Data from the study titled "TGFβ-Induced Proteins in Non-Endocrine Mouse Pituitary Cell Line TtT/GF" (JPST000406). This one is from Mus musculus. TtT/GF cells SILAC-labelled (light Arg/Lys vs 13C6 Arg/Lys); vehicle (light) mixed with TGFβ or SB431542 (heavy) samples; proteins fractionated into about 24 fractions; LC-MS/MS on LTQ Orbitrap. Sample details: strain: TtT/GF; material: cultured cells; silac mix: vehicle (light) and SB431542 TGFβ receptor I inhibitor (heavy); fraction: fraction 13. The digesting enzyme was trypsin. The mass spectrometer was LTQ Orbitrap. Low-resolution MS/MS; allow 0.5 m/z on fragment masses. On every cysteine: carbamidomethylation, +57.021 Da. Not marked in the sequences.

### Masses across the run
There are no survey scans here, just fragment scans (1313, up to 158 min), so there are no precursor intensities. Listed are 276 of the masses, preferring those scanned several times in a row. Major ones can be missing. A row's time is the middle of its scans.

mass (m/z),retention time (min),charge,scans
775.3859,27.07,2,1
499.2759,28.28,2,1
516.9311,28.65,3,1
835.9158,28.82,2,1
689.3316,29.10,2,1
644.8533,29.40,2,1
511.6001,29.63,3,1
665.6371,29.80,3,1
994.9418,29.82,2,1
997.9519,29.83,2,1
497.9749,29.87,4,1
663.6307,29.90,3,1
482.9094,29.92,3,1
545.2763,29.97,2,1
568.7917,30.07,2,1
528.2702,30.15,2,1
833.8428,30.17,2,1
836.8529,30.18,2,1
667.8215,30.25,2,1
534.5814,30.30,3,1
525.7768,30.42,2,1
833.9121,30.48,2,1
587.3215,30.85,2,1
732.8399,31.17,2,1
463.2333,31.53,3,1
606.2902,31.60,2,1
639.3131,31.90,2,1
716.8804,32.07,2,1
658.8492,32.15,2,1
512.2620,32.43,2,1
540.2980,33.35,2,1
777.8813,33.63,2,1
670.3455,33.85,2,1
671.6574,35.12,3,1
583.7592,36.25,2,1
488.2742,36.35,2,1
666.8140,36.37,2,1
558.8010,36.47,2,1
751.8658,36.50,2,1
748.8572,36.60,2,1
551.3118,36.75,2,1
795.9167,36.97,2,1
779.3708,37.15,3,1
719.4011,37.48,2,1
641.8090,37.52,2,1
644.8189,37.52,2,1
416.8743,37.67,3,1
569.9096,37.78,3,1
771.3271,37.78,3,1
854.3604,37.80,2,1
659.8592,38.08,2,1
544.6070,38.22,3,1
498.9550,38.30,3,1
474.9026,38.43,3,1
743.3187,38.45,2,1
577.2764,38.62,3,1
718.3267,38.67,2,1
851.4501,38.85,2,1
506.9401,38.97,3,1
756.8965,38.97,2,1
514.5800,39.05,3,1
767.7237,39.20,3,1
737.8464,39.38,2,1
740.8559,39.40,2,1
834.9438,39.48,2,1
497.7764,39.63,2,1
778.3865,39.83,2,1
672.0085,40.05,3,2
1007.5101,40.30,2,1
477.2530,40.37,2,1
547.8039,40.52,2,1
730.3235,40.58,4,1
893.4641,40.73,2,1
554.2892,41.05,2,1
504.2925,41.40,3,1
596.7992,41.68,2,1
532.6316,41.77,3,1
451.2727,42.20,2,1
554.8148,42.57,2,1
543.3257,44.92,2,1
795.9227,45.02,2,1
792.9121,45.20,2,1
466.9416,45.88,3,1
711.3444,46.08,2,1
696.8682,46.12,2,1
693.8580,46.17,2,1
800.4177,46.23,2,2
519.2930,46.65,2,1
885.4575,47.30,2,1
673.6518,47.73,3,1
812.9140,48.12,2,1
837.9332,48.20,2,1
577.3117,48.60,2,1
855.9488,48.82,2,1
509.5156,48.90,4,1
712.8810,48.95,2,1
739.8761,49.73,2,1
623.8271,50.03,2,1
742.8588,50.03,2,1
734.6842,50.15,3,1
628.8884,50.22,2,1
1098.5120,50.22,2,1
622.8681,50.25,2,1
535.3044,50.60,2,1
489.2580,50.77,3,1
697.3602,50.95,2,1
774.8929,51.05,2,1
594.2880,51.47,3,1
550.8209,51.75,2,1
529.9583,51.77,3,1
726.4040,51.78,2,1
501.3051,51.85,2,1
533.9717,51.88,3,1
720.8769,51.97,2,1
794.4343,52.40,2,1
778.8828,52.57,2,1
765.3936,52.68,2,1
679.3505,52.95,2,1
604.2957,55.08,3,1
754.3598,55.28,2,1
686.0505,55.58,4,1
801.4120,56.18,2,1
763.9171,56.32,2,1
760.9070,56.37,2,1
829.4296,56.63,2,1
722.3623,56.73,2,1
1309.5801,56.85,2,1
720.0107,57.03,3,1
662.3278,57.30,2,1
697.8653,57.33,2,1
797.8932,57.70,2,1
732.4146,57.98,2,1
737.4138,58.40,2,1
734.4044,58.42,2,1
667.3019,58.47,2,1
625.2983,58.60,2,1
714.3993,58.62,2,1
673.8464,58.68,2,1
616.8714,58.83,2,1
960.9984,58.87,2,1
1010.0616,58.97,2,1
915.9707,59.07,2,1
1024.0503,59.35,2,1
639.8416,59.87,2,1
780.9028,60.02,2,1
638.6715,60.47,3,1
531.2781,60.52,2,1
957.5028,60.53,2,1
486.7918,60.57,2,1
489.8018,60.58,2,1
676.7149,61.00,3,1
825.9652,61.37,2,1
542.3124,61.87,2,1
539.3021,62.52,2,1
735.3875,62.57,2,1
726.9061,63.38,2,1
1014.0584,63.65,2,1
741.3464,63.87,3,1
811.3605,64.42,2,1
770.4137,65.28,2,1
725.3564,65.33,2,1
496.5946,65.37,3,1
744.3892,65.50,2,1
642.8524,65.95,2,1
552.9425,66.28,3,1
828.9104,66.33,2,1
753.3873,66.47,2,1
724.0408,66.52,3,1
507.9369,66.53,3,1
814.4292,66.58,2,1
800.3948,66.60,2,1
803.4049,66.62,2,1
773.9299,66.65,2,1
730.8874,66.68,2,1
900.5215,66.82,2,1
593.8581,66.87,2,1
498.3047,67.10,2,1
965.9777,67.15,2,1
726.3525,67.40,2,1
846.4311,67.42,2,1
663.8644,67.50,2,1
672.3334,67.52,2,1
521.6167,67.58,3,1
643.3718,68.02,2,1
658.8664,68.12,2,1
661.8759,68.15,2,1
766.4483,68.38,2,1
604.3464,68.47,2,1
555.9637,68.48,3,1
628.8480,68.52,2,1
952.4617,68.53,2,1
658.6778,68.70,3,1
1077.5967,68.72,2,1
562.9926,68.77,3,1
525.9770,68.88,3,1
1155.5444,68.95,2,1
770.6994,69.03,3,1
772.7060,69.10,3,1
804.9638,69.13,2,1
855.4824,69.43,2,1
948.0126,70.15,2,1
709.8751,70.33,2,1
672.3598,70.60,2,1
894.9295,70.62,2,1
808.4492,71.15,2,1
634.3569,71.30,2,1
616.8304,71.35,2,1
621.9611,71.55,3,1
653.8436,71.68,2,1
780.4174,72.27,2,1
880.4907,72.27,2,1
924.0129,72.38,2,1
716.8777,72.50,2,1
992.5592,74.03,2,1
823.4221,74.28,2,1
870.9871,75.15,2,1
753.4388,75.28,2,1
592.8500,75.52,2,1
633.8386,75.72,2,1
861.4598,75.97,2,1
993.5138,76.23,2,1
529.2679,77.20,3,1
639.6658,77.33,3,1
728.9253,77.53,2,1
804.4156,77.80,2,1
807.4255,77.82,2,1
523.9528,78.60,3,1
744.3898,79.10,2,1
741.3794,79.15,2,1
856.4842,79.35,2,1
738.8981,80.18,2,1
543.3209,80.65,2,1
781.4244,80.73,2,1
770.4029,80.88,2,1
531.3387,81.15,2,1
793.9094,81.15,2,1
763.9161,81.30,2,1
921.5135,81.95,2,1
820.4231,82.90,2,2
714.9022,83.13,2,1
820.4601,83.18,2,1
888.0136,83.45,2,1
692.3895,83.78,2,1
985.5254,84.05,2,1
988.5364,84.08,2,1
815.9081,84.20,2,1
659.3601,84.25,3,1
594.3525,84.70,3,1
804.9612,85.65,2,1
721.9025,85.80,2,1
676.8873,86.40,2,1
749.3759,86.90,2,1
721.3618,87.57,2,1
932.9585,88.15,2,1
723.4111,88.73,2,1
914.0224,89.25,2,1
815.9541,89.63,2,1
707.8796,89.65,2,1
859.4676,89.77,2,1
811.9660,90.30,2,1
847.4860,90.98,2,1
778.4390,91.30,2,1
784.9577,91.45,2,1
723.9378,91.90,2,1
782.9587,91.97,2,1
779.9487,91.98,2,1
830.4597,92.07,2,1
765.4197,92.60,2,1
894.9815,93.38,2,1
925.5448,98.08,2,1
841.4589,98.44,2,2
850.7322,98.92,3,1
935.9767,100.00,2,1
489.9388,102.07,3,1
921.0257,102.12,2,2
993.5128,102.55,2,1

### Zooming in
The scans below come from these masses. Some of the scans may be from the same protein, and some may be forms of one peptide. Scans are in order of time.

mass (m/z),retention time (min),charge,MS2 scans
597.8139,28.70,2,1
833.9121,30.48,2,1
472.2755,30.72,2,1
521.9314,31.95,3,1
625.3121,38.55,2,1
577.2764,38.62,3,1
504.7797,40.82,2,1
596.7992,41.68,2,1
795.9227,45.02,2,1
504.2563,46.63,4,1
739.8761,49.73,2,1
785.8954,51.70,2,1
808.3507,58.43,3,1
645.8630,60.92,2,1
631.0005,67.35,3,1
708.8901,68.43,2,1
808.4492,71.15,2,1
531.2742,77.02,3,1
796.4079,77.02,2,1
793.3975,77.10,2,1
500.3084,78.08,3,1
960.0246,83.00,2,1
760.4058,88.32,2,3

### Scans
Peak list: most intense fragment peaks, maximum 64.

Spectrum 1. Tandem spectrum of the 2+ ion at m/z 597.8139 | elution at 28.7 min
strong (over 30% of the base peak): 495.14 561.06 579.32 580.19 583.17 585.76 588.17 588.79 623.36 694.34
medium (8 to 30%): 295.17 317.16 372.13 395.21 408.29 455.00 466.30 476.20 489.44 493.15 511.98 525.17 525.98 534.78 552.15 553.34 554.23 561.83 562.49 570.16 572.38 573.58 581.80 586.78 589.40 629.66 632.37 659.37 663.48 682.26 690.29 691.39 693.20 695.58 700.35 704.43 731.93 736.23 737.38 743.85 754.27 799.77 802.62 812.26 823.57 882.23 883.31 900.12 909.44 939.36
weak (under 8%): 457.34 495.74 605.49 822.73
Putative peptide: ATAQEAQSLGGR(+6)
How sure: very high
Close rivals: none in contention
Fragment assignments: y3 = 295.17, b4 = 372.13, y4 = 408.29, y9++ = 476.20, y5 = 495.14, y10++ = 511.98, y11++ = 562.49, precursor-H2O++ = 588.79, y6-H2O = 605.49, y6 = 623.36, b7-H2O = 682.26, y7 = 694.34, b7 = 700.35, y8 = 823.57

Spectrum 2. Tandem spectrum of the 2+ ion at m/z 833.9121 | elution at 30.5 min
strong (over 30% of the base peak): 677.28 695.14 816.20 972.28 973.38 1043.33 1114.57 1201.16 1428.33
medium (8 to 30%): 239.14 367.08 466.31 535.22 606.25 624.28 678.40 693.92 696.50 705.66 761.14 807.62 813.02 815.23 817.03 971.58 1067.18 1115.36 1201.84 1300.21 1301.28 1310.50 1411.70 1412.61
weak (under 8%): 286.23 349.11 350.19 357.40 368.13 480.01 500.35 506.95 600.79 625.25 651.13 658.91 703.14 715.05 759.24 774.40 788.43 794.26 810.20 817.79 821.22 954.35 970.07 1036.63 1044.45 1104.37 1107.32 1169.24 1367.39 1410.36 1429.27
Putative peptide: THQVSAAPTSSAGDGFK(+6)
How sure: very high
Close rivals: none in contention
Fragment assignments: b2 = 239.14, b3-H2O = 349.11, b3-NH3 = 350.19, b3 = 367.08, b4 = 466.31, b5-H2O = 535.22, b6-H2O = 606.25, b6 = 624.28, b6 13C = 625.25, b7-H2O = 677.28, b7-H2O 13C = 678.40, b7 = 695.14, y10-H2O = 954.35, y10 = 972.28, y10 13C = 973.38, y11 = 1043.33, y11 13C = 1044.45, b11 = 1067.18, y12 = 1114.57, y13 = 1201.16, b14 = 1310.50, b15 = 1367.39, y15 = 1428.33, y15 13C = 1429.27

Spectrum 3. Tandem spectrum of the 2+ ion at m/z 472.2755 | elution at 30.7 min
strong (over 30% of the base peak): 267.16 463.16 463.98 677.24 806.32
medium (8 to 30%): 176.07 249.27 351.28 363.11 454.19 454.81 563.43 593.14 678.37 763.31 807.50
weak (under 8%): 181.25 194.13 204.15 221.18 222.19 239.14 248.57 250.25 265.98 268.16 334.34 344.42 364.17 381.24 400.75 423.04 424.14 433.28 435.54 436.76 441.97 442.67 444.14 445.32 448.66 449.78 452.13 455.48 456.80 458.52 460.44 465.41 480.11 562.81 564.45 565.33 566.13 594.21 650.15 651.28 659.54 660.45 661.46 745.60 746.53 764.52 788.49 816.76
Putative peptide: HENVIGIR(+6)
How sure: very high
Close rivals: none in contention
Fragment assignments: y1 = 181.25, a2 = 239.14, b2 = 267.16, y3 = 351.28, b3-H2O = 363.11, precursor-H2O++ = 463.16, y5 = 563.43, y5 13C = 564.45, b5 = 593.14, b5 13C = 594.21, b6 = 650.15, y6 = 677.24, y6 13C = 678.37, b7 = 763.31, y7 = 806.32, y7 13C = 807.50

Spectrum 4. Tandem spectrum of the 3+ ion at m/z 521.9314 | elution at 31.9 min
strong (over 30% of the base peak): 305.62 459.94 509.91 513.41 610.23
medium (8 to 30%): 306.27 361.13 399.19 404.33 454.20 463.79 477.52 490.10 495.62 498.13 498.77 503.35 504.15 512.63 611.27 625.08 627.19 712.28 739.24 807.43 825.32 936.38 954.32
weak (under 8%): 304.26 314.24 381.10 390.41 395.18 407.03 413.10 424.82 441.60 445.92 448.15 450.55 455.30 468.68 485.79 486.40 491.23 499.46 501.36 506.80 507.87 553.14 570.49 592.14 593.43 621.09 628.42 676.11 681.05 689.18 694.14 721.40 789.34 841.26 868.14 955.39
Putative peptide: ADHTLSSLEPAHSAK
How sure: high
Close rivals: none in contention
Fragment assignments: y6++ = 305.62, y7-H2O++ = 361.13, b8-H2O++ = 404.33, b8++ = 413.10, y13+++ = 459.94, b9++ = 477.52, y10++ or y5 = 513.41, y6 = 610.23, y6 13C = 611.27, b6 = 625.08, b7 = 712.28, y7 = 739.24, b8 = 825.32, b9-H2O = 936.38, b9 = 954.32, b9 13C = 955.39

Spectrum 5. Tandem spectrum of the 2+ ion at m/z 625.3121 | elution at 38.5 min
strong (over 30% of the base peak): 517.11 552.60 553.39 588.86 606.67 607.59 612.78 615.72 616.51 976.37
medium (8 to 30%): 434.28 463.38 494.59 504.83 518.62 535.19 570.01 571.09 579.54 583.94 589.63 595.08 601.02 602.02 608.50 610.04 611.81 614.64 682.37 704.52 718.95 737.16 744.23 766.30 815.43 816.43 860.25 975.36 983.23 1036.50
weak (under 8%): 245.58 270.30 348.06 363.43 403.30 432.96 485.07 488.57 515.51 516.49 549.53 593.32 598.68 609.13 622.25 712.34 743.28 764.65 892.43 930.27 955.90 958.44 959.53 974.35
Putative peptide: CLCAIDIHNK(+6)
How sure: moderate
Close rivals: none in contention
Fragment assignments: b3 = 434.28, y4 = 517.11, y8-H2O = 958.44, y8 = 976.37

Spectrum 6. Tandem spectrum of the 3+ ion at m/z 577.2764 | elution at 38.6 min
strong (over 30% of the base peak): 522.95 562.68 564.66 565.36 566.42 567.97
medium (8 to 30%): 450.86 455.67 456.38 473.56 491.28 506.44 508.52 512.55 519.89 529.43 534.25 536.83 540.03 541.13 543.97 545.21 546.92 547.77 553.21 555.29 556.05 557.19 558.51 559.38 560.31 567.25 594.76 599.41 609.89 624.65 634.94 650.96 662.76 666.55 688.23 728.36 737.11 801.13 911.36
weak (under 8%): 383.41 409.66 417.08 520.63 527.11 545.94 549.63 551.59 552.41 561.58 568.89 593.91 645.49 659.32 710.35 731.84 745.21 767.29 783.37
Putative peptide: THSTSSSIGSGESPFSR(+6)
How sure: very high
Close rivals: none in contention
Fragment assignments: b10++ = 473.56, y11++ = 565.36, y5 = 599.41, b13++ = 609.89, b7 = 688.23, y6-H2O = 710.35, y6 = 728.36, b15++ = 731.84, b8-H2O = 783.37

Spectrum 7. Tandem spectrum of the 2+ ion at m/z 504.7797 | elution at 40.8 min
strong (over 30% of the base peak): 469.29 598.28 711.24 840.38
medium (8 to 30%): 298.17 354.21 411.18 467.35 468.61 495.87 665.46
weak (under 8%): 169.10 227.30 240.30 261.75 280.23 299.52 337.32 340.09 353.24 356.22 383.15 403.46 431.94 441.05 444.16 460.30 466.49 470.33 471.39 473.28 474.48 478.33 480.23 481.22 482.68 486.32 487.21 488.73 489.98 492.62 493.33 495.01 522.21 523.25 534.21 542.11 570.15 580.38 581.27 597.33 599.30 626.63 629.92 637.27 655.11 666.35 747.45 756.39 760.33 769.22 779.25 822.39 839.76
Putative peptide: APEIMLNSK(+6)
How sure: very high
Close rivals: none in contention
Fragment assignments: b2 = 169.10, b3 = 298.17, y3 = 354.21, a4 = 383.15, b4 = 411.18, y4 = 467.35, y8++ = 469.29, precursor-H2O++ = 495.87, y5-H2O = 580.38, y5 = 598.28, y5 13C = 599.30, b6-H2O = 637.27, y6 = 711.24, y7-H2O = 822.39, y7 = 840.38

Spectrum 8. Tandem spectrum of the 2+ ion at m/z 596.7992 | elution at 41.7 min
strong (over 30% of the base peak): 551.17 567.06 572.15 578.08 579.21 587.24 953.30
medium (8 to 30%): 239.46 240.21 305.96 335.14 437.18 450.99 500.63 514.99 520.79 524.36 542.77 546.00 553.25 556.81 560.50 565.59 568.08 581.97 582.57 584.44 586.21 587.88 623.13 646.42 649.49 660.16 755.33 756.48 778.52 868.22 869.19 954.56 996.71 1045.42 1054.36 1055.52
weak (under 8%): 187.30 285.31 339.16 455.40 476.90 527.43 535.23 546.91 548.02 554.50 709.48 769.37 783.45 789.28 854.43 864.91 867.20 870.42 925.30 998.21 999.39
Putative peptide: HGELWCAVSK(+6)
How sure: very high
Close rivals: none in contention
Fragment assignments: y2 = 240.21, b3-H2O = 305.96, y3 = 339.16, b4 = 437.18, b9++ = 520.79, y5-NH3 = 553.25, precursor-H2O++ = 587.88, b5 = 623.13, y6 = 756.48, b6 = 783.45, b7 = 854.43, y7 = 869.19, a8 = 925.30, b8 = 953.30, y9 = 1055.52

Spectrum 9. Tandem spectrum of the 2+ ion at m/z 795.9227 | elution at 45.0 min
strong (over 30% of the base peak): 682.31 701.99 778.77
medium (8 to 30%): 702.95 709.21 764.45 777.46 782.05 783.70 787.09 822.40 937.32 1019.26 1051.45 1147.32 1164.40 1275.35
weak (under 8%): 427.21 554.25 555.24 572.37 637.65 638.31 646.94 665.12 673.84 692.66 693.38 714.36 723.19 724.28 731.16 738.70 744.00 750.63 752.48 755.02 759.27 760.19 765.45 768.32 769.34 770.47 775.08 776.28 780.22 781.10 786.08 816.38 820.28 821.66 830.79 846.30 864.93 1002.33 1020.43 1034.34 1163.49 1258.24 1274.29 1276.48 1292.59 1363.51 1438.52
Putative peptide: NLAQLNDIHQQYK(+6)
How sure: very high
Close rivals: none in contention
Fragment assignments: y4-H2O = 554.25, y11++ = 682.31, y5 = 709.21, b7 = 769.34, precursor-H2O++ = 787.09, y6 = 822.40, y7 = 937.32, b9-NH3 = 1002.33, b9 = 1019.26, b9 13C = 1020.43, y8-NH3 = 1034.34, y8 = 1051.45, b10 = 1147.32, y9 = 1164.40, b11 = 1275.35, b11 13C = 1276.48, y10 = 1292.59, y11 = 1363.51, b12 = 1438.52

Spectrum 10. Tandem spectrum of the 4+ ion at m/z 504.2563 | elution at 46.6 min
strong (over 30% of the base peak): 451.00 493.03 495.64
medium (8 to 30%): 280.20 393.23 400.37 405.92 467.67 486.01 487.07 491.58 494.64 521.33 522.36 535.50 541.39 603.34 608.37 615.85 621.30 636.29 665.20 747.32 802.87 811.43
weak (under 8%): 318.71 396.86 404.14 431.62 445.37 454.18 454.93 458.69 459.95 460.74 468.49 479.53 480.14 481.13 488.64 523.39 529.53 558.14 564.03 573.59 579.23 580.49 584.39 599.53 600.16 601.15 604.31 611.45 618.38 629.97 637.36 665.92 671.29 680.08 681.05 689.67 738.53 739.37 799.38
Putative peptide: K(+6)EPFFHGHDNYDQLVR(+6)
How sure: very high
Close rivals: none in contention
Fragment assignments: y2 = 280.20, y3 = 393.23, y4 = 521.33, y4 13C = 522.36, b13+++ = 541.39, b10++ = 608.37, y5-H2O = 618.38, y5 = 636.29, b12++ = 747.32, y6 = 799.38, b13++ = 811.43

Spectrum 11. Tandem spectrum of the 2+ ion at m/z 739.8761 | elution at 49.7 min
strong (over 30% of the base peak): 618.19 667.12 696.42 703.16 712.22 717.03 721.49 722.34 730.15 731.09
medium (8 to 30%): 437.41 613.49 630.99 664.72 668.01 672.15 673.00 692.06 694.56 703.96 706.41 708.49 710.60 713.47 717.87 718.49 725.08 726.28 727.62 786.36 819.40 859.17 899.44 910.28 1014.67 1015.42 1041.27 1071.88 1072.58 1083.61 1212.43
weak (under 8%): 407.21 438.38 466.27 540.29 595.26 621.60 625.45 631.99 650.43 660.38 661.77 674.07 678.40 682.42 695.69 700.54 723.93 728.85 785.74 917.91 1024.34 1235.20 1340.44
Putative peptide: NEYGPVLHMPTSK(+6)
How sure: high
Close rivals: none in contention
Fragment assignments: b3 = 407.21, y11++ = 618.19, b6 = 660.38, y6 = 706.41, precursor-H2O++ = 731.09, y7 = 819.40, b8 = 910.28, y9 = 1015.42, b9-NH3 = 1024.34, b9 = 1041.27, y10 = 1072.58

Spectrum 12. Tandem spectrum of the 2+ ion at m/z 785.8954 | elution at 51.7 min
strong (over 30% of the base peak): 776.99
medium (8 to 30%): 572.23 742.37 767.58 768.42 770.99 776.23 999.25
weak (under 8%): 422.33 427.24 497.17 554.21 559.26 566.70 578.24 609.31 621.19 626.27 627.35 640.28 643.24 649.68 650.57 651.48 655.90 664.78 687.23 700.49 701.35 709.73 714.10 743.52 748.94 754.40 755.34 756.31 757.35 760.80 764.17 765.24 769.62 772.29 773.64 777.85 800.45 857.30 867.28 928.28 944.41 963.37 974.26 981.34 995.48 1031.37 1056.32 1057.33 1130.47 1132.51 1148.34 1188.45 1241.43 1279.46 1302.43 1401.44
Putative peptide: QYFHQLQEMNVK(+6)
How sure: very high
Close rivals: none in contention
Fragment assignments: y4 = 497.17, b4-NH3 = 559.26, y5-NH3 = 609.31, y5 = 626.27, y10++ = 640.28, b5-NH3 = 687.23, y6 = 754.40, y6 13C = 755.34, precursor-H2O++ = 776.99, b6-NH3 = 800.45, y7 = 867.28, b7-NH3 = 928.28, y8 = 995.48, b8-NH3 = 1057.33, y9 = 1132.51, b9-NH3 = 1188.45, b11-NH3 = 1401.44

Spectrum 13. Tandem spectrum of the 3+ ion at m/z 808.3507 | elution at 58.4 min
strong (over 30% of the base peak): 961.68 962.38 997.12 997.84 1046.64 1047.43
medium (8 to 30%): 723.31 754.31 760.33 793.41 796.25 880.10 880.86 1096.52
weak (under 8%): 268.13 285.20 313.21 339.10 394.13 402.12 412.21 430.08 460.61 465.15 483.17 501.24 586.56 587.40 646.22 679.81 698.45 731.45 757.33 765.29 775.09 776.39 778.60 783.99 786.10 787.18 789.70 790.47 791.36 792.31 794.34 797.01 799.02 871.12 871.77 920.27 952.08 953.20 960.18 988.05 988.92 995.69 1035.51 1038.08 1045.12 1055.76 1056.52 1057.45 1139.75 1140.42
Putative peptide: GSSVVAYEGQSWHDYCFHCK(+6)
How sure: very high
Close rivals: none in contention
Fragment assignments: b5-H2O = 412.21, b6 = 501.24, y9++ = 679.81, y10++ = 723.31, y5 = 757.33, y18+++ = 760.33, b8 = 793.41, b8 13C = 794.34, y13++ = 880.10, y6 = 920.27, y14++ = 961.68, y15++ = 997.12, y17++ = 1096.52

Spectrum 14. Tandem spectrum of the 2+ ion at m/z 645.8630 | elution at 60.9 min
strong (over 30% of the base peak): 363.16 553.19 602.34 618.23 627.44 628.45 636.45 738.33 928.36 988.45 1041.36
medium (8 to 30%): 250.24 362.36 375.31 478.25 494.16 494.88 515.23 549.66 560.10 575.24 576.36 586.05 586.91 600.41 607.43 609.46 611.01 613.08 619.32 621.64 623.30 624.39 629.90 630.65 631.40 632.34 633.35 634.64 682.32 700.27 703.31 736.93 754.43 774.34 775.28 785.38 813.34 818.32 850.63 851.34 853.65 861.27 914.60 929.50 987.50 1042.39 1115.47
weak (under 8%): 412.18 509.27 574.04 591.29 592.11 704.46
Putative peptide: SSQHLFLDLPK(+6)
How sure: very high
Close rivals: none in contention
Fragment assignments: y2 = 250.24, y3 = 363.16, a4 = 412.18, y4 = 478.25, y8++ = 494.88, b5 = 553.19, y5 = 591.29, y10++ = 602.34, precursor-H2O++ = 636.45, b6-H2O = 682.32, b6 = 700.27, y6 = 738.33, a7 = 785.38, b7 = 813.34, y7 = 851.34, b8 = 928.36, b8 13C = 929.50, y8 = 988.45, b9 = 1041.36, b9 13C = 1042.39

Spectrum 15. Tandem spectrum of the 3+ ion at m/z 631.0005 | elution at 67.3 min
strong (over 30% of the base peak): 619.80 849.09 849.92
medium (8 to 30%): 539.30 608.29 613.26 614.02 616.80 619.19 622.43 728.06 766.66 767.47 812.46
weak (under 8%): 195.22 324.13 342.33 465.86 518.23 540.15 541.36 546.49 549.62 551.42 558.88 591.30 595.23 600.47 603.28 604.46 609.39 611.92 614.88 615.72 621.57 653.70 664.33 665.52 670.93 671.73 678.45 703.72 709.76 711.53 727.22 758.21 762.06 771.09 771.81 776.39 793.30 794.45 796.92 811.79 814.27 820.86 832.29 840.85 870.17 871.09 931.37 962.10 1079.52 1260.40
Putative peptide: GHFQNTEFHELISVVK(+6)
How sure: very high
Close rivals: none in contention
Fragment assignments: b2 = 195.22, b3-H2O = 324.13, b3 = 342.33, y8++ = 465.86, y9++ = 539.30, y5 = 551.42, y6 = 664.33, b11++ = 670.93, y12++ = 711.53, y13-H2O++ = 766.66, b13++ = 771.09, b7 = 814.27, y14++ = 849.09, b15++ = 870.17

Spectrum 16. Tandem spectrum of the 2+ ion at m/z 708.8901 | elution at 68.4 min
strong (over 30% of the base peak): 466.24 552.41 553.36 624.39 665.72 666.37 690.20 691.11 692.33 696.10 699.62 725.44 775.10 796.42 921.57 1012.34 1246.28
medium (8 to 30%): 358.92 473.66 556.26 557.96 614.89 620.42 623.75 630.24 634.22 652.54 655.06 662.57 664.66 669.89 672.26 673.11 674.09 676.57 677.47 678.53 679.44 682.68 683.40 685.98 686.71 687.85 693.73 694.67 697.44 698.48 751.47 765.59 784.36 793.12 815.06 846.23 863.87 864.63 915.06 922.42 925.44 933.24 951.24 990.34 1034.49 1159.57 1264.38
Putative peptide: GLSFSEATASTLVK(+6)
How sure: very high
Close rivals: none in contention
Fragment assignments: y4 = 466.24, y5 = 553.36, y12++ = 623.75, y6 = 624.39, b7-H2O = 674.09, precursor-H2O++ = 699.62, y7 = 725.44, b8 = 793.12, y8 = 796.42, b9-H2O = 846.23, y9 = 925.44, b10-H2O = 933.24, b10 = 951.24, y10 = 1012.34, b11-H2O = 1034.49, y11 = 1159.57, b13 = 1264.38

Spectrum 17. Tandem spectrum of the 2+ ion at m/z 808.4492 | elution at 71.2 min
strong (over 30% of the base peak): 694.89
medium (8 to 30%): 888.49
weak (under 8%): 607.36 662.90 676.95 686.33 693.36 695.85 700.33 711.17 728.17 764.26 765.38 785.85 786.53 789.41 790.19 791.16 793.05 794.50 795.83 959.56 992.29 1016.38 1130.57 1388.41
Putative peptide: GNENANGAPAITLLVR(+6)
How sure: high
Close rivals: none in contention
Fragment assignments: y5 = 607.36, b8-NH3 = 711.17, b8 = 728.17, y8 = 888.49, b11-NH3 = 992.29, y11 = 1130.57

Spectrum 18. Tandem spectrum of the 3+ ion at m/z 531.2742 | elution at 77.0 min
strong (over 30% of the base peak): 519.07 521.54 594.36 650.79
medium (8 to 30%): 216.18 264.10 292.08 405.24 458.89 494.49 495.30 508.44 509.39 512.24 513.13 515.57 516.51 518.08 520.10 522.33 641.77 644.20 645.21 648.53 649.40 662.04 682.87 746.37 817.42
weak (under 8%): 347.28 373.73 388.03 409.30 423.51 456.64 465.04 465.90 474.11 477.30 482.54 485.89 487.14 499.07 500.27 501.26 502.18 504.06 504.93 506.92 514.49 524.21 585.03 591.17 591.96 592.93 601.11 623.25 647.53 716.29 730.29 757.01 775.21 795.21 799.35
Putative peptide: CMLDAALATLNAHGK(+6)
How sure: very high
Close rivals: none in contention
Fragment assignments: a2 = 264.10, b2 = 292.08, y3 = 347.28, y7++ = 373.73, b3 = 405.24, y8++ = 409.30, y10++ = 501.26, b10-H2O++ = 521.54, b5 = 591.17, y12++ = 594.36, b6-H2O = 644.20, y6 = 645.21, y13++ = 650.79, b6 = 662.04, b13-H2O++ = 682.87, y14++ = 716.29, y7 = 746.37, b7 = 775.21, y8 = 817.42

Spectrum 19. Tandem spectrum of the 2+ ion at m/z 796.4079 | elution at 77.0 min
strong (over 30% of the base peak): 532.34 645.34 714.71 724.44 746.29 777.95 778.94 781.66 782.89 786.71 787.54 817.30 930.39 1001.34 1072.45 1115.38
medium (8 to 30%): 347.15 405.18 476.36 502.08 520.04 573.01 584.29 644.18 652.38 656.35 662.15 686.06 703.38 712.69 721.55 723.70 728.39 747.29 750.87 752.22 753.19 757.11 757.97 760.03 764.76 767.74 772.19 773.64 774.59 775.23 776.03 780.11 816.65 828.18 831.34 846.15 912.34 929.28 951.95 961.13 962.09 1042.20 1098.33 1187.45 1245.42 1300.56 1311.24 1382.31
The same neutral mass as scan 18, in a different charge state and at about the same time. Shared peaks include that scan's b6, b7, y3, y6, y7 and y8.
Putative peptide: CMLDAALATLNAHGK(+6)
How sure: very high
Close rivals: none in contention
Fragment assignments: y3 = 347.15, b4-H2O = 502.08, b4 = 520.04, y5 = 532.34, b5-H2O = 573.01, b6-H2O = 644.18, y6 = 645.34, b6 = 662.15, y7 = 746.29, y7 13C = 747.29, b7-H2O = 757.11, b7-H2O 13C = 757.97, b7 = 775.23, precursor-H2O++ = 787.54, y8 = 817.30, b8-H2O = 828.18, b8 = 846.15, b9-H2O = 929.28, y9 = 930.39, y10 = 1001.34, y11 = 1072.45, y12 = 1187.45, b12 = 1245.42, y13 = 1300.56

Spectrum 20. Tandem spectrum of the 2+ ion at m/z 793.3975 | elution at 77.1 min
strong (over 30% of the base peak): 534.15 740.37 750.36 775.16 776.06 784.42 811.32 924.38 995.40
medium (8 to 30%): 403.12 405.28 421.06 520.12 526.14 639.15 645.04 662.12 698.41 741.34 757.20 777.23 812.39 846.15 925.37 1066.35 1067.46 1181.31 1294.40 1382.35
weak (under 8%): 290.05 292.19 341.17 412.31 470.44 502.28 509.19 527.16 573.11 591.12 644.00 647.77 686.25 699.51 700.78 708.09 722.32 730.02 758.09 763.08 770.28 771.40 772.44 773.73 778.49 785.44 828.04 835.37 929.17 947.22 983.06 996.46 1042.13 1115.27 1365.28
Compared with scan 18, the neutral mass is about 6.02 Da lighter. Recurring here: that scan's b3, b5, b6 and b7. Moved by the same mass, divided by the ion's charge: that scan's y3 to 341.17, y6 to 639.15, y7 to 740.37, y8 to 811.32, y13++ to 647.77.
Putative peptide: CMLDAALATLNAHGK
How sure: very high
Close rivals: none in contention
Fragment assignments: y3 = 341.17, b3 = 405.28, y4 = 412.31, y5-NH3 = 509.19, b4 = 520.12, y5 = 526.14, y5 13C = 527.16, y11++ = 534.15, b5-H2O = 573.11, b5 = 591.12, y6 = 639.15, b6-H2O = 644.00, y13++ = 647.77, b6 = 662.12, y7-H2O = 722.32, y7 = 740.37, y7 13C = 741.34, b7-H2O = 757.20, b7-H2O 13C = 758.09, b7 = 775.16, precursor-H2O++ = 784.42, y8 = 811.32, y8 13C = 812.39, b8 = 846.15, y9 = 924.38, y9 13C = 925.37, b9-H2O = 929.17, b9 = 947.22, y10 = 995.40, y10 13C = 996.46, y11 = 1066.35, y11 13C = 1067.46, y12 = 1181.31, y13 = 1294.40, b13 = 1382.35

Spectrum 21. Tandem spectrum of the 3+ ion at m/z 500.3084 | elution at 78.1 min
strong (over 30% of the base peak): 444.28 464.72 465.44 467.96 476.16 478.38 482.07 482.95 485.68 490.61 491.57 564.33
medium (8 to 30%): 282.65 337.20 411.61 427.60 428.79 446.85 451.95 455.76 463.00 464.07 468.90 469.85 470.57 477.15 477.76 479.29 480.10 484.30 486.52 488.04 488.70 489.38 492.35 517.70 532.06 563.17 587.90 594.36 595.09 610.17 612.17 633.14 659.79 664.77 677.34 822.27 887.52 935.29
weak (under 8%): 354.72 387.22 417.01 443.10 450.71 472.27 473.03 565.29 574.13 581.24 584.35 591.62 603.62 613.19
Putative peptide: AVAEQIPLLVQGVR(+6)
How sure: very high
Close rivals: none in contention
Fragment assignments: y5++ = 282.65, y3 = 337.20, b8++ = 411.61, y8++ = 444.28, y4 = 465.44, b9++ = 467.96, b10++ = 517.70, y5 = 564.33, y5 13C = 565.29, a6 = 584.35, b6 = 612.17, b6 13C = 613.19, b13++ = 659.79, y12++ = 664.77, y6 = 677.34, b8 = 822.27, y8 = 887.52, b9 = 935.29

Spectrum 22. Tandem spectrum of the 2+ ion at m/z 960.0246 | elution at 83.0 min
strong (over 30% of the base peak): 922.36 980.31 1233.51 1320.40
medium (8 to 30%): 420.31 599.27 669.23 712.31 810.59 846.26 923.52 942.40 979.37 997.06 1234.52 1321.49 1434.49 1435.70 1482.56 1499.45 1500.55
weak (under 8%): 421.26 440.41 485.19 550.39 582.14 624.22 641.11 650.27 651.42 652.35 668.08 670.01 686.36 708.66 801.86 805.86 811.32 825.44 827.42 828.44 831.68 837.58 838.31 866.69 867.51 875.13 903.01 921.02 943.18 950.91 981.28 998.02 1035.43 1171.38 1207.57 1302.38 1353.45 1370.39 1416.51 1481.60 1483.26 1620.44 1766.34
Putative peptide: INAWNSPTLPIYEPGLK(+6)
How sure: very high
Close rivals: none in contention
Fragment assignments: y4 = 420.31, y4 13C = 421.26, b4 = 485.19, b5-NH3 = 582.14, b5 = 599.27, b6-H2O = 668.08, b6-NH3 = 669.23, y6 = 712.31, y14++ = 810.59, y7 = 825.44, y15++ = 846.26, y8 = 922.36, y8 13C = 923.52, precursor-H2O++ = 950.91, b9-H2O = 979.37, b9-NH3 = 980.31, b9-NH3 13C = 981.28, b9 = 997.06, b9 13C = 998.02, y9 = 1035.43, b11 = 1207.57, y11 = 1233.51, y11 13C = 1234.52, y12 = 1320.40, y12 13C = 1321.49, b12-NH3 = 1353.45, b12 = 1370.39, y13-H2O = 1416.51, y13 = 1434.49, b13-H2O = 1481.60, b13-NH3 = 1482.56, b13 = 1499.45, b13 13C = 1500.55

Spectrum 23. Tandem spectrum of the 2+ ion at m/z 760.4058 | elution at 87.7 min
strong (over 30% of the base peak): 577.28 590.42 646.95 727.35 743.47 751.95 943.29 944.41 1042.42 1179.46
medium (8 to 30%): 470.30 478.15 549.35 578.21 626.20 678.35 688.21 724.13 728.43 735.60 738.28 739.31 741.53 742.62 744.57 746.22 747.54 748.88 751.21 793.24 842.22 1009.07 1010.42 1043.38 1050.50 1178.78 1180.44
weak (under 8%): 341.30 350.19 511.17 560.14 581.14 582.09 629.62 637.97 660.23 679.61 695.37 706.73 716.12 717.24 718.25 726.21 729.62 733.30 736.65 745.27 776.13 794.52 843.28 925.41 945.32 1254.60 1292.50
Putative peptide: NLLHVTDTGVGMTR(+6)
How sure: very high
Close rivals: none in contention
Fragment assignments: b3 = 341.30, y4 = 470.30, b4 = 478.15, a5 = 549.35, b5-NH3 = 560.14, b5 = 577.28, b5 13C = 578.21, y11++ = 590.42, y6 = 626.20, y12++ = 646.95, b6-H2O = 660.23, b6 = 678.35, y7 = 727.35, y7 13C = 728.43, precursor-H2O++ = 751.21, b7 = 793.24, y8 = 842.22, y8 13C = 843.28, y9-H2O = 925.41, y9 = 943.29, y9 13C = 944.41, y10 = 1042.42, y10 13C = 1043.38, b10 = 1050.50, y11 = 1179.46, y11 13C = 1180.44, y12 = 1292.50

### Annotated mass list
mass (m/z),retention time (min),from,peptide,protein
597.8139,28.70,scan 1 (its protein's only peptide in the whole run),ATAQEAQSLGGR(+6),Dhrs1 (rests on one peptide)
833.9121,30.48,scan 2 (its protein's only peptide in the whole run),THQVSAAPTSSAGDGFK(+6),Scp2 (rests on one peptide)
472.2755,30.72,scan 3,HENVIGIR(+6),Mapk3
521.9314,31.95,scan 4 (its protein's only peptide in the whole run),ADHTLSSLEPAHSAK,Brox (rests on one peptide)
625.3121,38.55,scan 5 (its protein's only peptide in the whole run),CLCAIDIHNK(+6) (uncertain),"Erg28, if the peptide is right (rests on one peptide)"
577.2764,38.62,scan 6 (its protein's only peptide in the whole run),THSTSSSIGSGESPFSR(+6),Ndrg3 (rests on one peptide)
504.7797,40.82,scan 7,APEIMLNSK(+6),Mapk3 (or a close relative)
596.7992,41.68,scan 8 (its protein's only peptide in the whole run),HGELWCAVSK(+6),Prpf6 (rests on one peptide)
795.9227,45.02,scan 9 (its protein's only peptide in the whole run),NLAQLNDIHQQYK(+6),Ccdc134 (rests on one peptide)
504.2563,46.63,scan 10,K(+6)EPFFHGHDNYDQLVR(+6),Csnk2a1
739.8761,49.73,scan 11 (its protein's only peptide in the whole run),NEYGPVLHMPTSK(+6),Plrg1 (rests on one peptide)
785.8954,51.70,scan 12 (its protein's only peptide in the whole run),QYFHQLQEMNVK(+6),Lrpprc (rests on one peptide)
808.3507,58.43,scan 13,GSSVVAYEGQSWHDYCFHCK(+6),Fhl1
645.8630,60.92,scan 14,SSQHLFLDLPK(+6),Mars1
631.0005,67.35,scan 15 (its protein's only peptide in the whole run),GHFQNTEFHELISVVK(+6),Rbbp9 (rests on one peptide)
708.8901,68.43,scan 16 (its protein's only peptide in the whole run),GLSFSEATASTLVK(+6),Add3 (rests on one peptide)
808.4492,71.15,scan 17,GNENANGAPAITLLVR(+6),Supt16h
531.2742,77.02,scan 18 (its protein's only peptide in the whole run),CMLDAALATLNAHGK(+6),Gcn1 (rests on one peptide)
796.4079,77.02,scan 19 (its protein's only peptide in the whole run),CMLDAALATLNAHGK(+6),Gcn1 (rests on one peptide)
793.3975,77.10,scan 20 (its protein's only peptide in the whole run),CMLDAALATLNAHGK,Gcn1 (rests on one peptide)
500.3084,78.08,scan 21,AVAEQIPLLVQGVR(+6),Tln1
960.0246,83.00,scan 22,INAWNSPTLPIYEPGLK(+6),Ugdh
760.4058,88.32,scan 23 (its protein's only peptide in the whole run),NLLHVTDTGVGMTR(+6),Hsp90b1 (rests on one peptide)

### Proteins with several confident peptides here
- Scans 3 and 7: 2 peptides of Mitogen-activated protein kinase 3 (Mapk3, Q63844). These scans cover residues 98-105 and 213-221 of its 380 residues. 1 of the peptides could also come from a close relative.